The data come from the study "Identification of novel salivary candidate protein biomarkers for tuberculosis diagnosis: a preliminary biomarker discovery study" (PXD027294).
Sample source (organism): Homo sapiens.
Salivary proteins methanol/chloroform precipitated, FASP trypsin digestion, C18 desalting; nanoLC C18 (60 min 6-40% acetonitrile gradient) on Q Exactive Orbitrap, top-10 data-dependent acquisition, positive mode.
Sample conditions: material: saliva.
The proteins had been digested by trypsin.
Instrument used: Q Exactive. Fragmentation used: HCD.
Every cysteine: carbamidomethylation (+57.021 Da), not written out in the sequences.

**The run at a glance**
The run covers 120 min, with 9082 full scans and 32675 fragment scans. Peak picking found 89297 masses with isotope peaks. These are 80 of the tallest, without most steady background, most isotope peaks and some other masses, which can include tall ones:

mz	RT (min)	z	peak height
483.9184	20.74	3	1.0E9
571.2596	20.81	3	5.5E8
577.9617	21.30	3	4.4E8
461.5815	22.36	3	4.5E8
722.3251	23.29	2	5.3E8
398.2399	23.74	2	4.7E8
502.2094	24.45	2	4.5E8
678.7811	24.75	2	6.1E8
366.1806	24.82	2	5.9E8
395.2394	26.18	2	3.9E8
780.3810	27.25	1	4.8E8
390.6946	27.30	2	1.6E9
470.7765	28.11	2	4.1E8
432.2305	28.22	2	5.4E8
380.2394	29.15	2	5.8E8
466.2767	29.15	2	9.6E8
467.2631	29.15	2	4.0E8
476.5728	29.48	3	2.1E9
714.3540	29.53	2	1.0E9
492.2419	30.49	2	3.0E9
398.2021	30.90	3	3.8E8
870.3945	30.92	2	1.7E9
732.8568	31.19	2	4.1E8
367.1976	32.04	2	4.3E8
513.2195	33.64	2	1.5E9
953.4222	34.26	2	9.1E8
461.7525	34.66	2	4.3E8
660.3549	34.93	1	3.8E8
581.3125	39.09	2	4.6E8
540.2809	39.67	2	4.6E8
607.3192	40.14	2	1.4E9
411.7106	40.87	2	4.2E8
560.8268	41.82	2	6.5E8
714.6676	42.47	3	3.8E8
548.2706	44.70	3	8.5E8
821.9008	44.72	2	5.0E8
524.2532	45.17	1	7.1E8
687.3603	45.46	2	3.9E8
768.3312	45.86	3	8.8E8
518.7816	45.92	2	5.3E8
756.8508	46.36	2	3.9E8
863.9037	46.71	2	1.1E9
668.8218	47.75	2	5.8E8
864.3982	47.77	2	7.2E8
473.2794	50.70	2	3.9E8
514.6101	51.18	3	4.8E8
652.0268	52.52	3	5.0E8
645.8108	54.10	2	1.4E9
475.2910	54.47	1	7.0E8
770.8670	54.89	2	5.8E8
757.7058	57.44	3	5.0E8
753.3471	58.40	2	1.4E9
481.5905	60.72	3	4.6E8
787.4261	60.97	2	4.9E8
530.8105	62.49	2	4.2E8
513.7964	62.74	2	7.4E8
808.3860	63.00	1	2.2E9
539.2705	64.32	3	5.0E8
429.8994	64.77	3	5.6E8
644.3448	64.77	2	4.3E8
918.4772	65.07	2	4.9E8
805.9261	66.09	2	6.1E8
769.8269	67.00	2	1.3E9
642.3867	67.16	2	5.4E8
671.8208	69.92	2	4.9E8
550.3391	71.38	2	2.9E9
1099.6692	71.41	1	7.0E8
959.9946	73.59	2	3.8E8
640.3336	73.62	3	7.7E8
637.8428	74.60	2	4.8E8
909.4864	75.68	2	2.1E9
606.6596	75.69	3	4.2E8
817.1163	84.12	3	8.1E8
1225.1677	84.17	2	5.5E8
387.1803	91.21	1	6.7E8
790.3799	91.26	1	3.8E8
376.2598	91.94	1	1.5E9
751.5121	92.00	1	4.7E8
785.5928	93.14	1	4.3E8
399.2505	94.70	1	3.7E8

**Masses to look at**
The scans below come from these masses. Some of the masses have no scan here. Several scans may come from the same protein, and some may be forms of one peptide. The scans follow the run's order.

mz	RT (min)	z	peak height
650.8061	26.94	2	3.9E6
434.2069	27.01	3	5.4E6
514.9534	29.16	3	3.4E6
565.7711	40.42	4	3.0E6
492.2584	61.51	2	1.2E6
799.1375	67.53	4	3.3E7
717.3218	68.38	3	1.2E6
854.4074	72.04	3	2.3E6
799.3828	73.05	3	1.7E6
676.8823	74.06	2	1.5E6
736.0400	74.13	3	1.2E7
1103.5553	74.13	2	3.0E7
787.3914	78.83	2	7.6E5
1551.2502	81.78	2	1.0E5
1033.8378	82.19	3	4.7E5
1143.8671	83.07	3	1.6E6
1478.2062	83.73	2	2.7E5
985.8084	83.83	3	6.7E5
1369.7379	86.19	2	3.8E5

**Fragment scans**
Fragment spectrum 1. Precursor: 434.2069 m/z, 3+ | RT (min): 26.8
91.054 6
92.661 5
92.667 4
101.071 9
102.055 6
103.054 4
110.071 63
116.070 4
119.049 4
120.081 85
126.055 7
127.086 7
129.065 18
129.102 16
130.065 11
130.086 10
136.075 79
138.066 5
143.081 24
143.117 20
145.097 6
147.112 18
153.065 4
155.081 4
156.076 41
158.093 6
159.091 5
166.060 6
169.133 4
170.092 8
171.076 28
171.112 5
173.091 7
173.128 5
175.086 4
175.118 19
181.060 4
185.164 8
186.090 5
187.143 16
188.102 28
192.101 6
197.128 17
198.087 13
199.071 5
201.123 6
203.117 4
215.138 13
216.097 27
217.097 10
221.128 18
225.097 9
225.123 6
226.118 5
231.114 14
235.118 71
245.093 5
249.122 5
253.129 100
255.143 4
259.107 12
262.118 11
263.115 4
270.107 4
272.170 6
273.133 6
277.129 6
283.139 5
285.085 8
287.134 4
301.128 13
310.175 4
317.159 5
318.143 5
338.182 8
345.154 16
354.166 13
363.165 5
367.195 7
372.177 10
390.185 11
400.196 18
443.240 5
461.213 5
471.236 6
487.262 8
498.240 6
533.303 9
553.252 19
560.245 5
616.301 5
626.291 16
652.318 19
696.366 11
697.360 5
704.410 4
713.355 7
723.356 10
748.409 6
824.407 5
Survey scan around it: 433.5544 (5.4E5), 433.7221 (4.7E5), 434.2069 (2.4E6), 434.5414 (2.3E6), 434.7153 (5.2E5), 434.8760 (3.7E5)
Fragment assignments:
110.071 Imm-H
120.081 Imm-F
136.075 Imm-Y
138.066 y(1)-H2O
143.117 internal AV-CO
145.097 internal TA-CO
155.081 internal TA-H2O
156.076 y(1)
171.112 internal AV
173.091 internal TA
188.102 a(2)
198.087 b(2)-H2O
199.071 b(2)-NH3
216.097 b(2)
221.128 internal TF-CO
231.114 internal TF-H2O
235.118 y(2)-H2O
249.122 internal TF
253.129 y(2)
262.118 internal FN
273.133 internal YH-CO
277.129 y(4)++
287.134 internal NTA
301.128 internal YH
345.154 b(3)-H2O
363.165 b(3)
372.177 y(3)-H2O
390.185 y(3)
400.196 internal VYH
461.213 y(8)-NH3++
471.236 internal AVYH
553.252 y(4)
560.245 b(5)-H2O
652.318 y(5)
723.356 y(6)
824.407 y(7)
Best hit: NTFNTAVYHPH (very high)

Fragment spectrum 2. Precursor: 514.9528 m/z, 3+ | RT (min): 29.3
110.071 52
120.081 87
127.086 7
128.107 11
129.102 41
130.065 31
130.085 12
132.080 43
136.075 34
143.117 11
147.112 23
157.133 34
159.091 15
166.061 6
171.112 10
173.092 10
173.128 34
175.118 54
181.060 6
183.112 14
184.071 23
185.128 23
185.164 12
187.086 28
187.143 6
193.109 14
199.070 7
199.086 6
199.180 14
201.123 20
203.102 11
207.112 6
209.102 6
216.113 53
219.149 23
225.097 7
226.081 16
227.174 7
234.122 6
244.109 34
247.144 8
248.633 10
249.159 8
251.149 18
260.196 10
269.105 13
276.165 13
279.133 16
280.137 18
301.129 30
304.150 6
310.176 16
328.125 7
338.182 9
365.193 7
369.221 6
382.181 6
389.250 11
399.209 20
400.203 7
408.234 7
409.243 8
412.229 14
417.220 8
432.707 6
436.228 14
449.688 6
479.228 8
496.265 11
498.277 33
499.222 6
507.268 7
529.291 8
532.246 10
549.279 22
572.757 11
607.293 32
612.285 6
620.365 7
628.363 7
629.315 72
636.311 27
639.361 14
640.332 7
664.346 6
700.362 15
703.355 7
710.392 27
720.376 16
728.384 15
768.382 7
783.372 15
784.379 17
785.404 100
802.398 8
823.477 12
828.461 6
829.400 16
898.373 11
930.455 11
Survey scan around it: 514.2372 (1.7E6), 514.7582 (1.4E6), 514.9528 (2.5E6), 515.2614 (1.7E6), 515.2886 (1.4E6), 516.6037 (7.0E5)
Fragment assignments:
110.071 Imm-H
129.102 y(1)-H2O
130.085 y(1)-NH3
147.112 y(1)
251.149 b(2)
304.150 b(5)++
365.193 b(3)
412.229 y(4)
607.293 b(5)
639.361 y(7)
703.355 b(6)-NH3
710.392 y(8)
720.376 b(6)
823.477 y(9)
Best hit: LHNNQLLAGGLHAGK (high)

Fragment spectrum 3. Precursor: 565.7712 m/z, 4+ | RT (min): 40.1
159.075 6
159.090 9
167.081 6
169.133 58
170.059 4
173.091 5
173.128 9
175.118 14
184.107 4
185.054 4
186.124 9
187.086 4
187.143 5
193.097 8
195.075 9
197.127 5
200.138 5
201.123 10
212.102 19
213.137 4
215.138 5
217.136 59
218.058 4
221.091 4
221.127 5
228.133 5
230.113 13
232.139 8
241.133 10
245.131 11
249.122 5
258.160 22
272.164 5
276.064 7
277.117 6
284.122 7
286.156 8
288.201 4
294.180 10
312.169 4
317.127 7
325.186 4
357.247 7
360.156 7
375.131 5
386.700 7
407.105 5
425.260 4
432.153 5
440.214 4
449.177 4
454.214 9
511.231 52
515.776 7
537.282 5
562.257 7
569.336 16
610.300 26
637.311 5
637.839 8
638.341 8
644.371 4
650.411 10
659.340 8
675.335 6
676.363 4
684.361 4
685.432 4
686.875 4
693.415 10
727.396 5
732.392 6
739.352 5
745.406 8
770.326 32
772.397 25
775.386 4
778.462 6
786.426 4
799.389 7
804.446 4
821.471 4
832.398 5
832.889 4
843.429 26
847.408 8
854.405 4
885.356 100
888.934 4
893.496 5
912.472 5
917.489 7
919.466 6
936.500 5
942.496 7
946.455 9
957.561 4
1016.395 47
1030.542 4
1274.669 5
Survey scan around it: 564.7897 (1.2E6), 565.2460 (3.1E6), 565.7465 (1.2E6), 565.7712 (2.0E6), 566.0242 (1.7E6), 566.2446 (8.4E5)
Fragment assignments: no assignments
Best hit: none found

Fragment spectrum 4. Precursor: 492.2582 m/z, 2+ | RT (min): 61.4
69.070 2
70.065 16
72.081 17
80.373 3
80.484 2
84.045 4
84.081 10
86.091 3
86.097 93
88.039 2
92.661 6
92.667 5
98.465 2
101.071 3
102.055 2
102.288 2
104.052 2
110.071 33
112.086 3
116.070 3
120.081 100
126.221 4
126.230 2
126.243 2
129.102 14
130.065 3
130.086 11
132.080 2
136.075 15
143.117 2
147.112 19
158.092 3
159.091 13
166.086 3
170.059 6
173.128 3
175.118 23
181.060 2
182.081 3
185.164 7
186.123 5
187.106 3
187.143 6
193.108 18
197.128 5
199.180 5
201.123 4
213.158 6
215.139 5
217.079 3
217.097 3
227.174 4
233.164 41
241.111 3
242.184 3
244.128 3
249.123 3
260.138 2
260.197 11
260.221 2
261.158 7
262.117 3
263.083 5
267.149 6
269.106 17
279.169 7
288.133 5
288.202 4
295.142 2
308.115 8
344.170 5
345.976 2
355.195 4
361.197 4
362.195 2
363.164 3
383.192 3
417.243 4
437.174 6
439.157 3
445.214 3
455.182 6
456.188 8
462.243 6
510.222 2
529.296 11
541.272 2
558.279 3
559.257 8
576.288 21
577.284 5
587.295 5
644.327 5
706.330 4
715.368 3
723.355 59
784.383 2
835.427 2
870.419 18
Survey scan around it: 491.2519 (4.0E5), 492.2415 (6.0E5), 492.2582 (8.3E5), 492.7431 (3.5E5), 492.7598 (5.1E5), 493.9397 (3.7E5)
Fragment assignments:
86.097 Imm-L/I
112.086 Imm-R-NH3
120.081 Imm-F
158.092 y(1)-NH3
159.091 Imm-W
175.118 y(1)
233.164 a(2)
260.138 internal TW-CO
261.158 b(2)
262.117 internal FN
267.149 internal FF-CO
288.133 internal TW
295.142 internal FF
344.170 y(2)-NH3
361.197 y(2)
363.164 internal FNT
445.214 y(3)-NH3
462.243 y(3)
558.279 y(4)-H2O
559.257 y(4)-NH3
576.288 y(4)
706.330 y(5)-NH3
723.355 y(5)
870.419 y(6)
Best hit: LFFNTWR (very high)

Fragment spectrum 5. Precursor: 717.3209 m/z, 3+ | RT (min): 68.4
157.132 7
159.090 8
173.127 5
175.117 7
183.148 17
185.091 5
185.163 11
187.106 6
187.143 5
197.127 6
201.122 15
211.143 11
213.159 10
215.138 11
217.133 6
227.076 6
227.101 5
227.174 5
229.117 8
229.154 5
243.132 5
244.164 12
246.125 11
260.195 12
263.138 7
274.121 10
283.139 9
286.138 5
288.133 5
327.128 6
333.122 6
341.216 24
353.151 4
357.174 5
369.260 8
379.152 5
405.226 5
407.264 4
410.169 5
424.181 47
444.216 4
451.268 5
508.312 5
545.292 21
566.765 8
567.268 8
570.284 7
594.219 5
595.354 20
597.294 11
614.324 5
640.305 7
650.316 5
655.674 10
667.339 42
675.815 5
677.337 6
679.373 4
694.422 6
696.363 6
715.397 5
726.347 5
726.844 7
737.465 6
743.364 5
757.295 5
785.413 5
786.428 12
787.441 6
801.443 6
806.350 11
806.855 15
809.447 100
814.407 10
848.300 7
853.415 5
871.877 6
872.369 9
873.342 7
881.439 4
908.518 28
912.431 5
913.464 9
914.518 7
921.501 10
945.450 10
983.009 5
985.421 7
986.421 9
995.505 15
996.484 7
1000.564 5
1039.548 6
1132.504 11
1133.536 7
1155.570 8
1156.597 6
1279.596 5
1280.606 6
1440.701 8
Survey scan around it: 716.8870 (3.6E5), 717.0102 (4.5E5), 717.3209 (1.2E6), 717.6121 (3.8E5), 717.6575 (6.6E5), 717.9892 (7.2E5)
Fragment assignments:
244.164 y(2)
246.125 a(2)
274.121 b(2)
570.284 y(5)
650.316 y(6)-NH3
667.339 y(6)
814.407 y(7)
848.300 b(7)
945.450 y(8)
Best hit: CIQGDNCFPIMFPPNDPK (high)

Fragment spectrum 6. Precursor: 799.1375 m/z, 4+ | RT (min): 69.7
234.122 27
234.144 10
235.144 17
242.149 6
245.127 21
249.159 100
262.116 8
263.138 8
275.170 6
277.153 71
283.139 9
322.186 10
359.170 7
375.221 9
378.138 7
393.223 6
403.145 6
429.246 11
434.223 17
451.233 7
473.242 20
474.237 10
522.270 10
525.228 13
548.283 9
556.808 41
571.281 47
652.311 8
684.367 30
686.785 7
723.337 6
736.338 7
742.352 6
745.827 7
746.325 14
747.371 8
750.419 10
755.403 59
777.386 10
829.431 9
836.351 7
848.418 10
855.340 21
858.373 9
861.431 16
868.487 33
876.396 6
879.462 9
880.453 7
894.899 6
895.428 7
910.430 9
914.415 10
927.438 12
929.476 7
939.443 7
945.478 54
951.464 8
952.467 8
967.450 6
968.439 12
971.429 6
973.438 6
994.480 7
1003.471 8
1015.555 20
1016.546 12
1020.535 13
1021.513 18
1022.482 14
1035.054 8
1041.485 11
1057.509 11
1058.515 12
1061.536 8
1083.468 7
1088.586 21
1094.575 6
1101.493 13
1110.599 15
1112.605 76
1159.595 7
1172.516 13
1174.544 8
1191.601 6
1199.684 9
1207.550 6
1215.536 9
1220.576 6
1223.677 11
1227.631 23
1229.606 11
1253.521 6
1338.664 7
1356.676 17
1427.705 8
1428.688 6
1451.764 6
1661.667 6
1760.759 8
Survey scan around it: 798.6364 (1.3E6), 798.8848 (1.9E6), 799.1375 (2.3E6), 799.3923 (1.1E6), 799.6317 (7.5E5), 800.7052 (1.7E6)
Fragment assignments: no assignments
Best hit: unidentified

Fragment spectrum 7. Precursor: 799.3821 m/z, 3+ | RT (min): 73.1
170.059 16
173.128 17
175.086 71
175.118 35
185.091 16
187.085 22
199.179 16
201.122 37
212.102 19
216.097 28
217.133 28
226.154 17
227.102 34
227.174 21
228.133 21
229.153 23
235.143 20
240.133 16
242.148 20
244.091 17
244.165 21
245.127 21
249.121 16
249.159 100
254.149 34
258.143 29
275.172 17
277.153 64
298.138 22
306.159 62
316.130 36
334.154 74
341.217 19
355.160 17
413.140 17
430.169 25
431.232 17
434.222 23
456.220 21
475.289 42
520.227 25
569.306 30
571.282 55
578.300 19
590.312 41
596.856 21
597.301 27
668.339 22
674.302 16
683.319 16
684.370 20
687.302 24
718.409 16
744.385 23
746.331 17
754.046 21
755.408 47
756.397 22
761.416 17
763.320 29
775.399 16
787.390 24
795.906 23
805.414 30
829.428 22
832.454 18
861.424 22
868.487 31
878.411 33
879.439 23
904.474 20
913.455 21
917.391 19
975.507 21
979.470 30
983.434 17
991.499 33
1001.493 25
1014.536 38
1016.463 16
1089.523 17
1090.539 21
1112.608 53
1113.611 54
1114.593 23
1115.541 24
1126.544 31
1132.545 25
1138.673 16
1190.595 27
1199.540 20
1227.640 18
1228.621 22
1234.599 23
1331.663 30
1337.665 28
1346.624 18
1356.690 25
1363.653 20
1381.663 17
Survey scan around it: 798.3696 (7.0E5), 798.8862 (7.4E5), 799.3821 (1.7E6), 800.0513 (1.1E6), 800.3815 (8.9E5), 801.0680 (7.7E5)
Fragment assignments:
258.143 y(2)-NH3
275.172 y(2)
306.159 a(2)
334.154 b(2)
475.289 y(4)
520.227 b(3)
590.312 y(5)
744.385 y(6)-NH3
761.416 y(6)
763.320 b(5)
917.391 b(7)
1001.493 y(8)-NH3
1016.463 b(8)
1115.541 y(9)-NH3
1132.545 y(9)
1363.653 y(11)-NH3
Best hit: FWWENPGVFTNEQK[+43.0058]DSLQK (high)

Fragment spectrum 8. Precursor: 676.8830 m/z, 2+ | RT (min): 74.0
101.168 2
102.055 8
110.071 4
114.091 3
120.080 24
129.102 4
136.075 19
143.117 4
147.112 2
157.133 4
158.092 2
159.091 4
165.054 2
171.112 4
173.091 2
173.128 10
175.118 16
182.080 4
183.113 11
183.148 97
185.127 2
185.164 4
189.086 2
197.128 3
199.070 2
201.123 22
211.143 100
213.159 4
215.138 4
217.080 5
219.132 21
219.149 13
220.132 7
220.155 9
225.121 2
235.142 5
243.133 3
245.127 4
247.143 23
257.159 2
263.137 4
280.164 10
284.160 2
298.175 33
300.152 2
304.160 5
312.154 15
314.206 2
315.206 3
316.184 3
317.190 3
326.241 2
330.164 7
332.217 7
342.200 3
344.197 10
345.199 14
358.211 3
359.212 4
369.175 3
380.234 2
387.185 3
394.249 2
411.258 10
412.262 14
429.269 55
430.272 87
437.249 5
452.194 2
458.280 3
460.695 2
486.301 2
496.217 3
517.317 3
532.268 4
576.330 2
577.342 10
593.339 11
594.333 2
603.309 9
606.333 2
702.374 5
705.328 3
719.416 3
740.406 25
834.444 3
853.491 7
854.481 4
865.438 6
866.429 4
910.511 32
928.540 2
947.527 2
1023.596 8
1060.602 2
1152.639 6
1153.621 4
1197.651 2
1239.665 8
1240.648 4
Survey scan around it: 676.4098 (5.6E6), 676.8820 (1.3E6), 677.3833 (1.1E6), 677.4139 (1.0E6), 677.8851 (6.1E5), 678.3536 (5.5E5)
Fragment assignments:
102.055 Imm-E
120.080 Imm-F
136.075 Imm-Y
158.092 y(1)-NH3
173.128 a(2)
175.118 y(1)
183.113 b(2)-H2O
201.123 b(2)
257.159 y(2)-NH3
300.152 internal ELG
312.154 b(3)-H2O
330.164 b(3)
387.185 internal SELG
437.249 y(3)
593.339 y(5)
740.406 y(6)
853.491 y(7)
910.511 y(8)
1023.596 y(9)
1152.639 y(10)
1239.665 y(11)
Best hit: ISELGIFGVYVR (very high)

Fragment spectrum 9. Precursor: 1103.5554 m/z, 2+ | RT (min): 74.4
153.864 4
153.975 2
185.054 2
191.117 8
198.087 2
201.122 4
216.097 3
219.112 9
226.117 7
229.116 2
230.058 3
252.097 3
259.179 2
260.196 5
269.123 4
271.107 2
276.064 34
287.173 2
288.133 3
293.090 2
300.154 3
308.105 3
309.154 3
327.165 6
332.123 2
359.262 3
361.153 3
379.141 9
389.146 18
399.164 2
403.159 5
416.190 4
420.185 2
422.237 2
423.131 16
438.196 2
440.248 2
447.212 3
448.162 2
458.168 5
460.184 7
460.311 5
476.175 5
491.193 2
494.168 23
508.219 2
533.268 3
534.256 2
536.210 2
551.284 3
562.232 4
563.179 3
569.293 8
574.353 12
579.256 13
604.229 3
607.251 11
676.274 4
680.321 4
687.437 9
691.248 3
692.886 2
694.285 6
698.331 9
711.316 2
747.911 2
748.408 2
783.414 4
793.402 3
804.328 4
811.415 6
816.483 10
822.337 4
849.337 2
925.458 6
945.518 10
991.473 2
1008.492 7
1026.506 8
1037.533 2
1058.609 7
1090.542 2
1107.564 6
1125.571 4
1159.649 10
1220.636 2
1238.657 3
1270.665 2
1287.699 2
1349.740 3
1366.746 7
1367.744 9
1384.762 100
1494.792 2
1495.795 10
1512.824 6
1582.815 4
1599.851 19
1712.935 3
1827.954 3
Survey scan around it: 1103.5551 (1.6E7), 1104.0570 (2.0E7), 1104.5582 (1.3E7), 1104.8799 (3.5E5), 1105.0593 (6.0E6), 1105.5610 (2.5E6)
Fragment assignments:
191.117 a(2)
198.087 internal SQ-H2O
201.122 internal LS
216.097 internal SQ
219.112 b(2)
226.117 internal QP
229.116 internal DL
260.196 y(2)
276.064 internal CD
308.105 internal FC
309.154 internal PQT-H2O
327.165 internal PQT
359.262 y(3)
379.141 b(3)
389.146 internal CDL
423.131 internal FCD
440.248 internal PQTL
460.311 y(4)
476.175 internal CDLS
494.168 b(4)
569.293 internal PQTLE
574.353 y(5)
579.256 a(5)
607.251 b(5)
676.274 b(6)-H2O
687.437 y(6)
692.886 y(12)++
694.285 b(6)
698.331 internal PQTLEE
747.911 y(13)-H2O++
748.408 y(13)-H2O++ M+1
804.328 b(7)-H2O
816.483 y(7)
822.337 b(7)
945.518 y(8)
1058.609 y(9)
1159.649 y(10)
1287.699 y(11)
1366.746 y(12)-H2O
1367.744 y(12)-NH3
1384.762 y(12)
1495.795 y(13)-NH3
1512.824 y(13)
1582.815 y(14)-NH3
1599.851 y(14)
1712.935 y(15)
1827.954 y(16)
Best hit: AFCDLSQPQTLEELNTVLK (very high)

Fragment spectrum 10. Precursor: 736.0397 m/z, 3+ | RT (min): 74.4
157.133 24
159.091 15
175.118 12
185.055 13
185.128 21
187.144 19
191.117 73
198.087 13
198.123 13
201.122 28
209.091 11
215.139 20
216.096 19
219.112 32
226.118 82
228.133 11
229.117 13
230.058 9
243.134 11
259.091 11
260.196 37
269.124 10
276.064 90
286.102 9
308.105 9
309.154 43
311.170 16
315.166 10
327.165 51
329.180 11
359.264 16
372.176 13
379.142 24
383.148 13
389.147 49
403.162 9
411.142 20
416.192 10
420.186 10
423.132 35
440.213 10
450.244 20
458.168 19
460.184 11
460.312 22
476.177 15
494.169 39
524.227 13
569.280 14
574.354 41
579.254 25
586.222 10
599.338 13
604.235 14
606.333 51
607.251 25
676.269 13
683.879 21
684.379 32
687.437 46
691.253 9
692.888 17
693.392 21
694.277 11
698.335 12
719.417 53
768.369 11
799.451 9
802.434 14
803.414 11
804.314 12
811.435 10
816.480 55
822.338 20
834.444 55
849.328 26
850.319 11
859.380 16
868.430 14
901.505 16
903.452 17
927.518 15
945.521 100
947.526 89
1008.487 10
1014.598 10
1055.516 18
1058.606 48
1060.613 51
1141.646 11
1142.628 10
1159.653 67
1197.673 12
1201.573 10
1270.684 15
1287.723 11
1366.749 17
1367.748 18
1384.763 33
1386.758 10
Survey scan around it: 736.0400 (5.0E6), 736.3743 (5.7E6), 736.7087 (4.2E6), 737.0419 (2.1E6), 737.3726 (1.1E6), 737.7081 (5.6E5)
Same neutral mass as scan 9, in a different charge state and at about the same time. The peaks in common include that scan's y(5), y(6), y(7), y(8), y(9), y(10), y(12) and y(12)++.
Fragment assignments:
191.117 a(2)
219.112 b(2)
260.196 y(2)
309.154 internal PQT-H2O
311.170 internal LSQ-H2O
315.166 internal NTV
327.165 internal PQT
329.180 internal LSQ
359.264 y(3)
372.176 internal LEE
379.142 b(3)
389.147 internal CDL
423.132 internal FCD
460.312 y(4)
476.177 internal CDLS
494.169 b(4)
574.354 y(5)
579.254 a(5)
607.251 b(5)
676.269 b(6)-H2O
683.879 y(12)-H2O++
684.379 y(12)-H2O++ M+1
687.437 y(6)
692.888 y(12)++
693.392 y(12)++ M+1
698.335 internal PQTLEE
799.451 y(7)-NH3
816.480 y(7)
822.338 b(7)
927.518 y(8)-H2O
945.521 y(8)
1058.606 y(9)
1141.646 y(10)-H2O
1142.628 y(10)-NH3
1159.653 y(10)
1270.684 y(11)-NH3
1366.749 y(12)-H2O
1367.748 y(12)-NH3
1384.763 y(12)
Best hit: AFCDLSQPQTLEELNTVLK (very high)

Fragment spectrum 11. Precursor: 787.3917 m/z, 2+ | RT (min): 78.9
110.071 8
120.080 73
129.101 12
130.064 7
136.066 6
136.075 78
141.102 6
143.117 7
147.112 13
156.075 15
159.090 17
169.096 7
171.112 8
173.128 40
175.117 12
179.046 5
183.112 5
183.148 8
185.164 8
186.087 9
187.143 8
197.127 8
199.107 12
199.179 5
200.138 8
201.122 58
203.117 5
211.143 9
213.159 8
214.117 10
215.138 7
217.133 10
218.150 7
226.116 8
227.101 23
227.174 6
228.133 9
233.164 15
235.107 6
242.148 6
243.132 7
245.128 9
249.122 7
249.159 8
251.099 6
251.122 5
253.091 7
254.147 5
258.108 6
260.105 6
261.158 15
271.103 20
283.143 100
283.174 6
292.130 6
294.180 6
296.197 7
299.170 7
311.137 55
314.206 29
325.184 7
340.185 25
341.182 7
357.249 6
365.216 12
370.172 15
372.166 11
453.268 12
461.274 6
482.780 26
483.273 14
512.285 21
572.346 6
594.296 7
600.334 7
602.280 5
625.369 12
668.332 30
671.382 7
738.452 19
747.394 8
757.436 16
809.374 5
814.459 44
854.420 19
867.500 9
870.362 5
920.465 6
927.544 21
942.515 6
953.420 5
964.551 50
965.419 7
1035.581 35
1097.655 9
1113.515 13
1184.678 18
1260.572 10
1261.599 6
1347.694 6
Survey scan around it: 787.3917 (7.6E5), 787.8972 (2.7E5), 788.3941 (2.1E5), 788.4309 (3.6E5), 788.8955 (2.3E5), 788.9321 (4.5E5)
Fragment assignments:
110.071 Imm-H
120.080 Imm-F
156.075 y(1)
159.090 Imm-W
173.128 a(2)
183.112 b(2)-H2O
201.122 b(2)
253.091 y(2)-H2O
271.103 y(2)
296.197 b(3)-H2O
299.170 internal GQI
314.206 b(3)
370.172 y(3)
372.166 internal QWG
461.274 b(4)
594.296 y(5)-NH3
668.332 y(6)
854.420 y(7)
1113.515 y(9)
1260.572 y(10)
Best hit: SLLFMQWGQIVDH (very high)

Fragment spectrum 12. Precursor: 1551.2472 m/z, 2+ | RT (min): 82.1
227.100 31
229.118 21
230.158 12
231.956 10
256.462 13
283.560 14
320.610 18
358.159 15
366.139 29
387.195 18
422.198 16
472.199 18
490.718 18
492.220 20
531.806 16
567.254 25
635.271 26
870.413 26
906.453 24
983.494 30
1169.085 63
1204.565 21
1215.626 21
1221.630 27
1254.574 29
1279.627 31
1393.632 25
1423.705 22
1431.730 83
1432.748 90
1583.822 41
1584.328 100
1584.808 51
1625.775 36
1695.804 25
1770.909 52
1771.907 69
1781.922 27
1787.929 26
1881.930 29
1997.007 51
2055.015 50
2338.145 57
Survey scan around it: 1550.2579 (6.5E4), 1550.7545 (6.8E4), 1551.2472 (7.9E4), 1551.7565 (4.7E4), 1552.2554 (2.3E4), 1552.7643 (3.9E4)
Fragment assignments:
229.118 b(2)
358.159 b(3)
472.199 b(4)
567.254 internal PWGPE
635.271 b(5)
870.413 y(6)
983.494 y(7)
1169.085 y(19)++
1204.565 y(9)-NH3
1221.630 y(9)
1254.574 b(21)-NH3++
1431.730 y(11)
1770.909 y(14)
1771.907 y(14) M+1
1881.930 y(15)-H2O
1997.007 y(16)
Best hit: LDENYQ[+0.9840]PWGPEPELPLHTLFFNTWR via the M+1 peak (low); or LDENYQPWGPEPELPLHTLFFNTWR via the M+2 peak (low)

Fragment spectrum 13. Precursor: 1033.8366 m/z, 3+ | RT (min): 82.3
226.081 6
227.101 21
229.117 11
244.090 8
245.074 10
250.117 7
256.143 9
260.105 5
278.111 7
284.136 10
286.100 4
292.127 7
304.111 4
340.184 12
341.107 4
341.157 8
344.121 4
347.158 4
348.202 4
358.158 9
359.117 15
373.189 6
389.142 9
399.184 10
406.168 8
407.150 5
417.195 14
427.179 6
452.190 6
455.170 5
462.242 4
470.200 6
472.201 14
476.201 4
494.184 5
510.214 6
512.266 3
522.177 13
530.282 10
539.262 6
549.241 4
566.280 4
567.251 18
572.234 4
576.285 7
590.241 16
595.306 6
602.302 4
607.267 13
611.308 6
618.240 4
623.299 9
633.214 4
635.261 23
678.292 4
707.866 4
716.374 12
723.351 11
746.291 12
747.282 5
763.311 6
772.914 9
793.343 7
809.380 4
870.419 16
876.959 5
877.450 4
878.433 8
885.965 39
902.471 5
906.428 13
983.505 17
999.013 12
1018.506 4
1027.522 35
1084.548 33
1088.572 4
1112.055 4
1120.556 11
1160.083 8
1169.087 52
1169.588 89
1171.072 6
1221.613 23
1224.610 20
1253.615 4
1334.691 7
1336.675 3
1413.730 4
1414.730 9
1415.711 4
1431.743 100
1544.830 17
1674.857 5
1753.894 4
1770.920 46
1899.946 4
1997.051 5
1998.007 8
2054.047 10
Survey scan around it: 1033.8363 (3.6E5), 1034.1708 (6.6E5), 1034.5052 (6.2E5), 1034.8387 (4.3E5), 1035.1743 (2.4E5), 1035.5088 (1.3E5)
Against scan 4, the neutral mass is about 2115.99 Da heavier. Recurring here: that scan's y(3), y(4), y(5) and y(6).
Fragment assignments:
226.081 internal EN-H2O
227.101 internal PE
229.117 b(2)
244.090 internal EN
245.074 internal DE
250.117 internal NY-CO
256.143 internal PW-CO
278.111 internal NY
284.136 internal PW
292.127 internal YQ
340.184 internal PEL
341.107 internal DEN-H2O
341.157 internal PWG
348.202 internal PLH
358.158 b(3)
359.117 internal DEN
389.142 internal ENY-H2O
406.168 internal NYQ
407.150 internal ENY
455.170 b(4)-NH3
462.242 y(3)
470.200 internal WGPE
472.201 b(4)
522.177 internal DENY
549.241 internal FNTW
566.280 internal PEPEL
567.251 internal PWGPE
576.285 y(4)
602.302 y(9)-H2O++
607.267 a(5)
611.308 y(9)++
618.240 b(5)-NH3
635.261 b(5)
707.866 y(11)-NH3++
716.374 y(11)++
723.351 y(5)
746.291 b(6)-NH3
772.914 y(12)++
870.419 y(6)
876.959 y(14)-H2O++
877.450 y(14)-NH3++
885.965 y(14)++
983.505 y(7)
999.013 y(16)++
1027.522 y(17)++
1084.548 y(8)
1112.055 y(18)-NH3++
1120.556 y(18)++
1160.083 y(19)-H2O++
1169.087 y(19)++
1169.588 y(19)++ M+1
1221.613 y(9)
1224.610 y(20)-NH3++
1334.691 y(10)
1413.730 y(11)-H2O
1431.743 y(11)
1544.830 y(12)
1753.894 y(14)-NH3
1770.920 y(14)
1899.946 y(15)
2054.047 y(17)
Best hit: LDENYQPWGPEPELPLHTLFFNTWR (very high)

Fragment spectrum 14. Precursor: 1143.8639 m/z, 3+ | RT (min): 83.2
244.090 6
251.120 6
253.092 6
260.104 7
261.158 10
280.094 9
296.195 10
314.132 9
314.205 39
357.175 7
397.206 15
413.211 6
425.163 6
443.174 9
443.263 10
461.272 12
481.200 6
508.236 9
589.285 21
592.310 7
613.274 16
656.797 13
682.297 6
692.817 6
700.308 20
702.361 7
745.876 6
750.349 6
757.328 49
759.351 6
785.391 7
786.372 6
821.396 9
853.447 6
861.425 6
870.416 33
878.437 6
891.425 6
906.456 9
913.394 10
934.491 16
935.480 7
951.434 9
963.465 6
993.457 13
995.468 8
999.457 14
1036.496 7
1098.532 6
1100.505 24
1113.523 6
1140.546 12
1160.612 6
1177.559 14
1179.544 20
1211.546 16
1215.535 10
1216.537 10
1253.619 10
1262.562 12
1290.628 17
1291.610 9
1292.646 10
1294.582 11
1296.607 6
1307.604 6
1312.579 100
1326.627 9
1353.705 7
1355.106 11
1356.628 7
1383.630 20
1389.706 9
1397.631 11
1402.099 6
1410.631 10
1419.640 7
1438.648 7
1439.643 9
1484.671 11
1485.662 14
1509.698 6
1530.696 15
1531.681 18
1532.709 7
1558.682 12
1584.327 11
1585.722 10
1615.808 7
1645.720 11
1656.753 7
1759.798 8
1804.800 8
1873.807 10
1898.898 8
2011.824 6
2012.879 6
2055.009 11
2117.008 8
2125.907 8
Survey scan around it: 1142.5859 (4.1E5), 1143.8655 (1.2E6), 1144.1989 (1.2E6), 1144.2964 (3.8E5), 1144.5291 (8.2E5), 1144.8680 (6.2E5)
Fragment assignments:
253.092 internal DH
260.104 internal MQ
261.158 internal LF
296.195 b(3)-H2O
314.132 internal PDT
314.205 b(3)
397.206 y(3)
443.174 internal PDTE
443.263 b(4)-H2O
461.272 b(4)
481.200 internal DHDL
508.236 y(4)-H2O
592.310 b(5)
613.274 y(5)
656.797 y(12)++
682.297 y(6)-H2O
700.308 y(6)
702.361 b(6)-H2O
757.328 y(7)
870.416 y(8)
906.456 b(7)
935.480 a(8)
963.465 b(8)
999.457 y(9)
1100.505 y(10)
1215.535 y(11)
1216.537 y(11) M+1
1262.562 y(23)++
1294.582 y(12)-H2O
1312.579 y(12)
1356.628 b(24)-H2O++
1383.630 y(13)
1410.631 y(25)-H2O++
1419.640 y(25)++
1530.696 y(14)
1558.682 y(27)++
1645.720 y(15)
1873.807 y(17)
2125.907 y(19)
Best hit: SLLFMQWGQ[+0.9840]IVDHDLDFAPDTELGSSEYSK (moderate); or SLLFMQWGQIVDHDLDFAPDTELGSSEYSK via the M+1 peak (very low)

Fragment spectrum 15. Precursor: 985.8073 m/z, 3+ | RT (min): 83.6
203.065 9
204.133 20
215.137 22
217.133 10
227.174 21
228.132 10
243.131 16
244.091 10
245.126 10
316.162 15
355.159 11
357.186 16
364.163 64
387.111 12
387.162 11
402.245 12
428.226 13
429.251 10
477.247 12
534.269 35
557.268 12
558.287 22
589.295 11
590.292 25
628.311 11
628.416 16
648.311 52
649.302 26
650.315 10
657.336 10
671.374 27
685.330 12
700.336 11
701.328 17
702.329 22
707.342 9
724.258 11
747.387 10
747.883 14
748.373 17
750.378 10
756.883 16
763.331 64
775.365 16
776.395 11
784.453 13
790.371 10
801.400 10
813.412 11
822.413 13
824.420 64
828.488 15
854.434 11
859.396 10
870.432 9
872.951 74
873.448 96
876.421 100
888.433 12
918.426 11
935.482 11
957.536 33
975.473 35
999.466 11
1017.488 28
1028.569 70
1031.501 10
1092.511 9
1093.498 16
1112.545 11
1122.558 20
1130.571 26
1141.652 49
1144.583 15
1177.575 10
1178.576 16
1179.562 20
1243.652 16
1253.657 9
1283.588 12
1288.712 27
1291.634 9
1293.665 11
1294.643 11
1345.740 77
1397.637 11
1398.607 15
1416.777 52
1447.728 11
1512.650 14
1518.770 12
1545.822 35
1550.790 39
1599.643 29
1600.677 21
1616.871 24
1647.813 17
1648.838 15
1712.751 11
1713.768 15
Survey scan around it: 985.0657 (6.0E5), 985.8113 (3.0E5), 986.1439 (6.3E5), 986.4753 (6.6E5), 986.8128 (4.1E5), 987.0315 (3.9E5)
Fragment assignments:
204.133 y(2)
316.162 internal PFA
355.159 b(4)-H2O
364.163 y(3)
429.251 internal PFAL
477.247 y(4)
534.269 y(5)
558.287 internal PFALE
648.311 y(6)
671.374 internal PFALEL
763.331 y(7)
775.365 b(8)
859.396 y(8)-NH3
870.432 b(9)-H2O
876.421 y(8)
888.433 b(9)
999.466 b(10)-H2O
1017.488 b(10)
1112.545 b(11)-H2O
1122.558 y(10)
1130.571 b(11)
1243.652 b(12)
1512.650 y(13)
1712.751 y(15)
1713.768 y(15) M+1
Best hit: VADSSPFALELLISDDCFVLDNGLCGK (very high)

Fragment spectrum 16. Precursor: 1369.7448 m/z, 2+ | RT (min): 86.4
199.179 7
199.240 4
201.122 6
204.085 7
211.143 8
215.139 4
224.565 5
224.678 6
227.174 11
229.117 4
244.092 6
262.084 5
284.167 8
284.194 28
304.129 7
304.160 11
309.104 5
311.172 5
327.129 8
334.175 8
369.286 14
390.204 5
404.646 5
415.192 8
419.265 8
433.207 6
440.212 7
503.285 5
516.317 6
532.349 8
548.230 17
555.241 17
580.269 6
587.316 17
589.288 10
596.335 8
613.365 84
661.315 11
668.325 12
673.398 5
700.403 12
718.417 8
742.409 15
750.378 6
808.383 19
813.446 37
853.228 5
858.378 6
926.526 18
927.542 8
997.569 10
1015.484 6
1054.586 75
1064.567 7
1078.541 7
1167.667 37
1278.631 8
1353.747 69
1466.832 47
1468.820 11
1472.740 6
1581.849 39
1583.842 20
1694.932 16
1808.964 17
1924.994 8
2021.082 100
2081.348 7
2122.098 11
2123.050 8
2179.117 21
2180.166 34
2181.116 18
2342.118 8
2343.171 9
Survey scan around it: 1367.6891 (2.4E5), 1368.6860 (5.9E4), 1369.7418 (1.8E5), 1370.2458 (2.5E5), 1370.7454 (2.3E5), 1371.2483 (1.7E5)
Fragment assignments:
199.179 a(2)
201.122 internal ID-CO
211.143 internal PL
227.174 b(2)
229.117 internal ID
284.194 b(3)
304.160 y(2)
327.129 internal PDN
334.175 internal GLY
440.212 internal PDNI
516.317 y(4)
555.241 internal PDNID
596.335 y(5)-NH3
613.365 y(5)
668.325 internal PDNIDI
700.403 b(7)-H2O
718.417 b(7)
742.409 y(6)
813.446 y(7)
926.526 y(8)
997.569 y(9)
1054.586 y(10)
1167.667 y(11)
1353.747 y(12)
1466.832 y(13)
1581.849 y(14)
1694.932 y(15)
1808.964 y(16)
2021.082 y(18)
2122.098 y(19)
2179.117 y(20)
Best hit: LLGLYGTPDNIDIWIGAIAEPLVER (very high)

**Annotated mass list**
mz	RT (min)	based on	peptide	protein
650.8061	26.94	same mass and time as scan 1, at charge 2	NTFNTAVYHPH	MUC21
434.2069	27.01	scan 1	NTFNTAVYHPH	MUC21
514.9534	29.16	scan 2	LHNNQLLAGGLHAGK	IL36RN
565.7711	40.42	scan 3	unknown	-
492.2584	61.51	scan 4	LFFNTWR	LPO
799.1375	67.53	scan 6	unknown	-
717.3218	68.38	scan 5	CIQGDNCFPIMFPPNDPK	LPO
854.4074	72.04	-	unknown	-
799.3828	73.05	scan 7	FWWENPGVFTNEQK[+43.0058]DSLQK	LPO
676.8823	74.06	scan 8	ISELGIFGVYVR	GSS
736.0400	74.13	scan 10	AFCDLSQPQTLEELNTVLK	LPO
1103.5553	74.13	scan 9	AFCDLSQPQTLEELNTVLK	LPO
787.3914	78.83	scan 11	SLLFMQWGQIVDH	LPO
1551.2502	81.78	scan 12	LDENYQ[+0.9840]PWGPEPELPLHTLFFNTWR via the M+1 peak (uncertain)	LPO
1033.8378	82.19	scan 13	LDENYQPWGPEPELPLHTLFFNTWR	LPO
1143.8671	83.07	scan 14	SLLFMQWGQ[+0.9840]IVDHDLDFAPDTELGSSEYSK (uncertain)	LPO
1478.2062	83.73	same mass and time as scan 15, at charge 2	VADSSPFALELLISDDCFVLDNGLCGK	CAPG
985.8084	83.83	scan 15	VADSSPFALELLISDDCFVLDNGLCGK	CAPG
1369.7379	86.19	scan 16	LLGLYGTPDNIDIWIGAIAEPLVER	LPO

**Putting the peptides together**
- Scans 4, 5, 7, 9, 10, 11, 12, 13, 14 and 16: 8 peptides of Lactoperoxidase (LPO, P22079). These scans cover residues 214-243, 250-267, 478-502, 571-589, 597-621 and 645-663 of its 712 residues.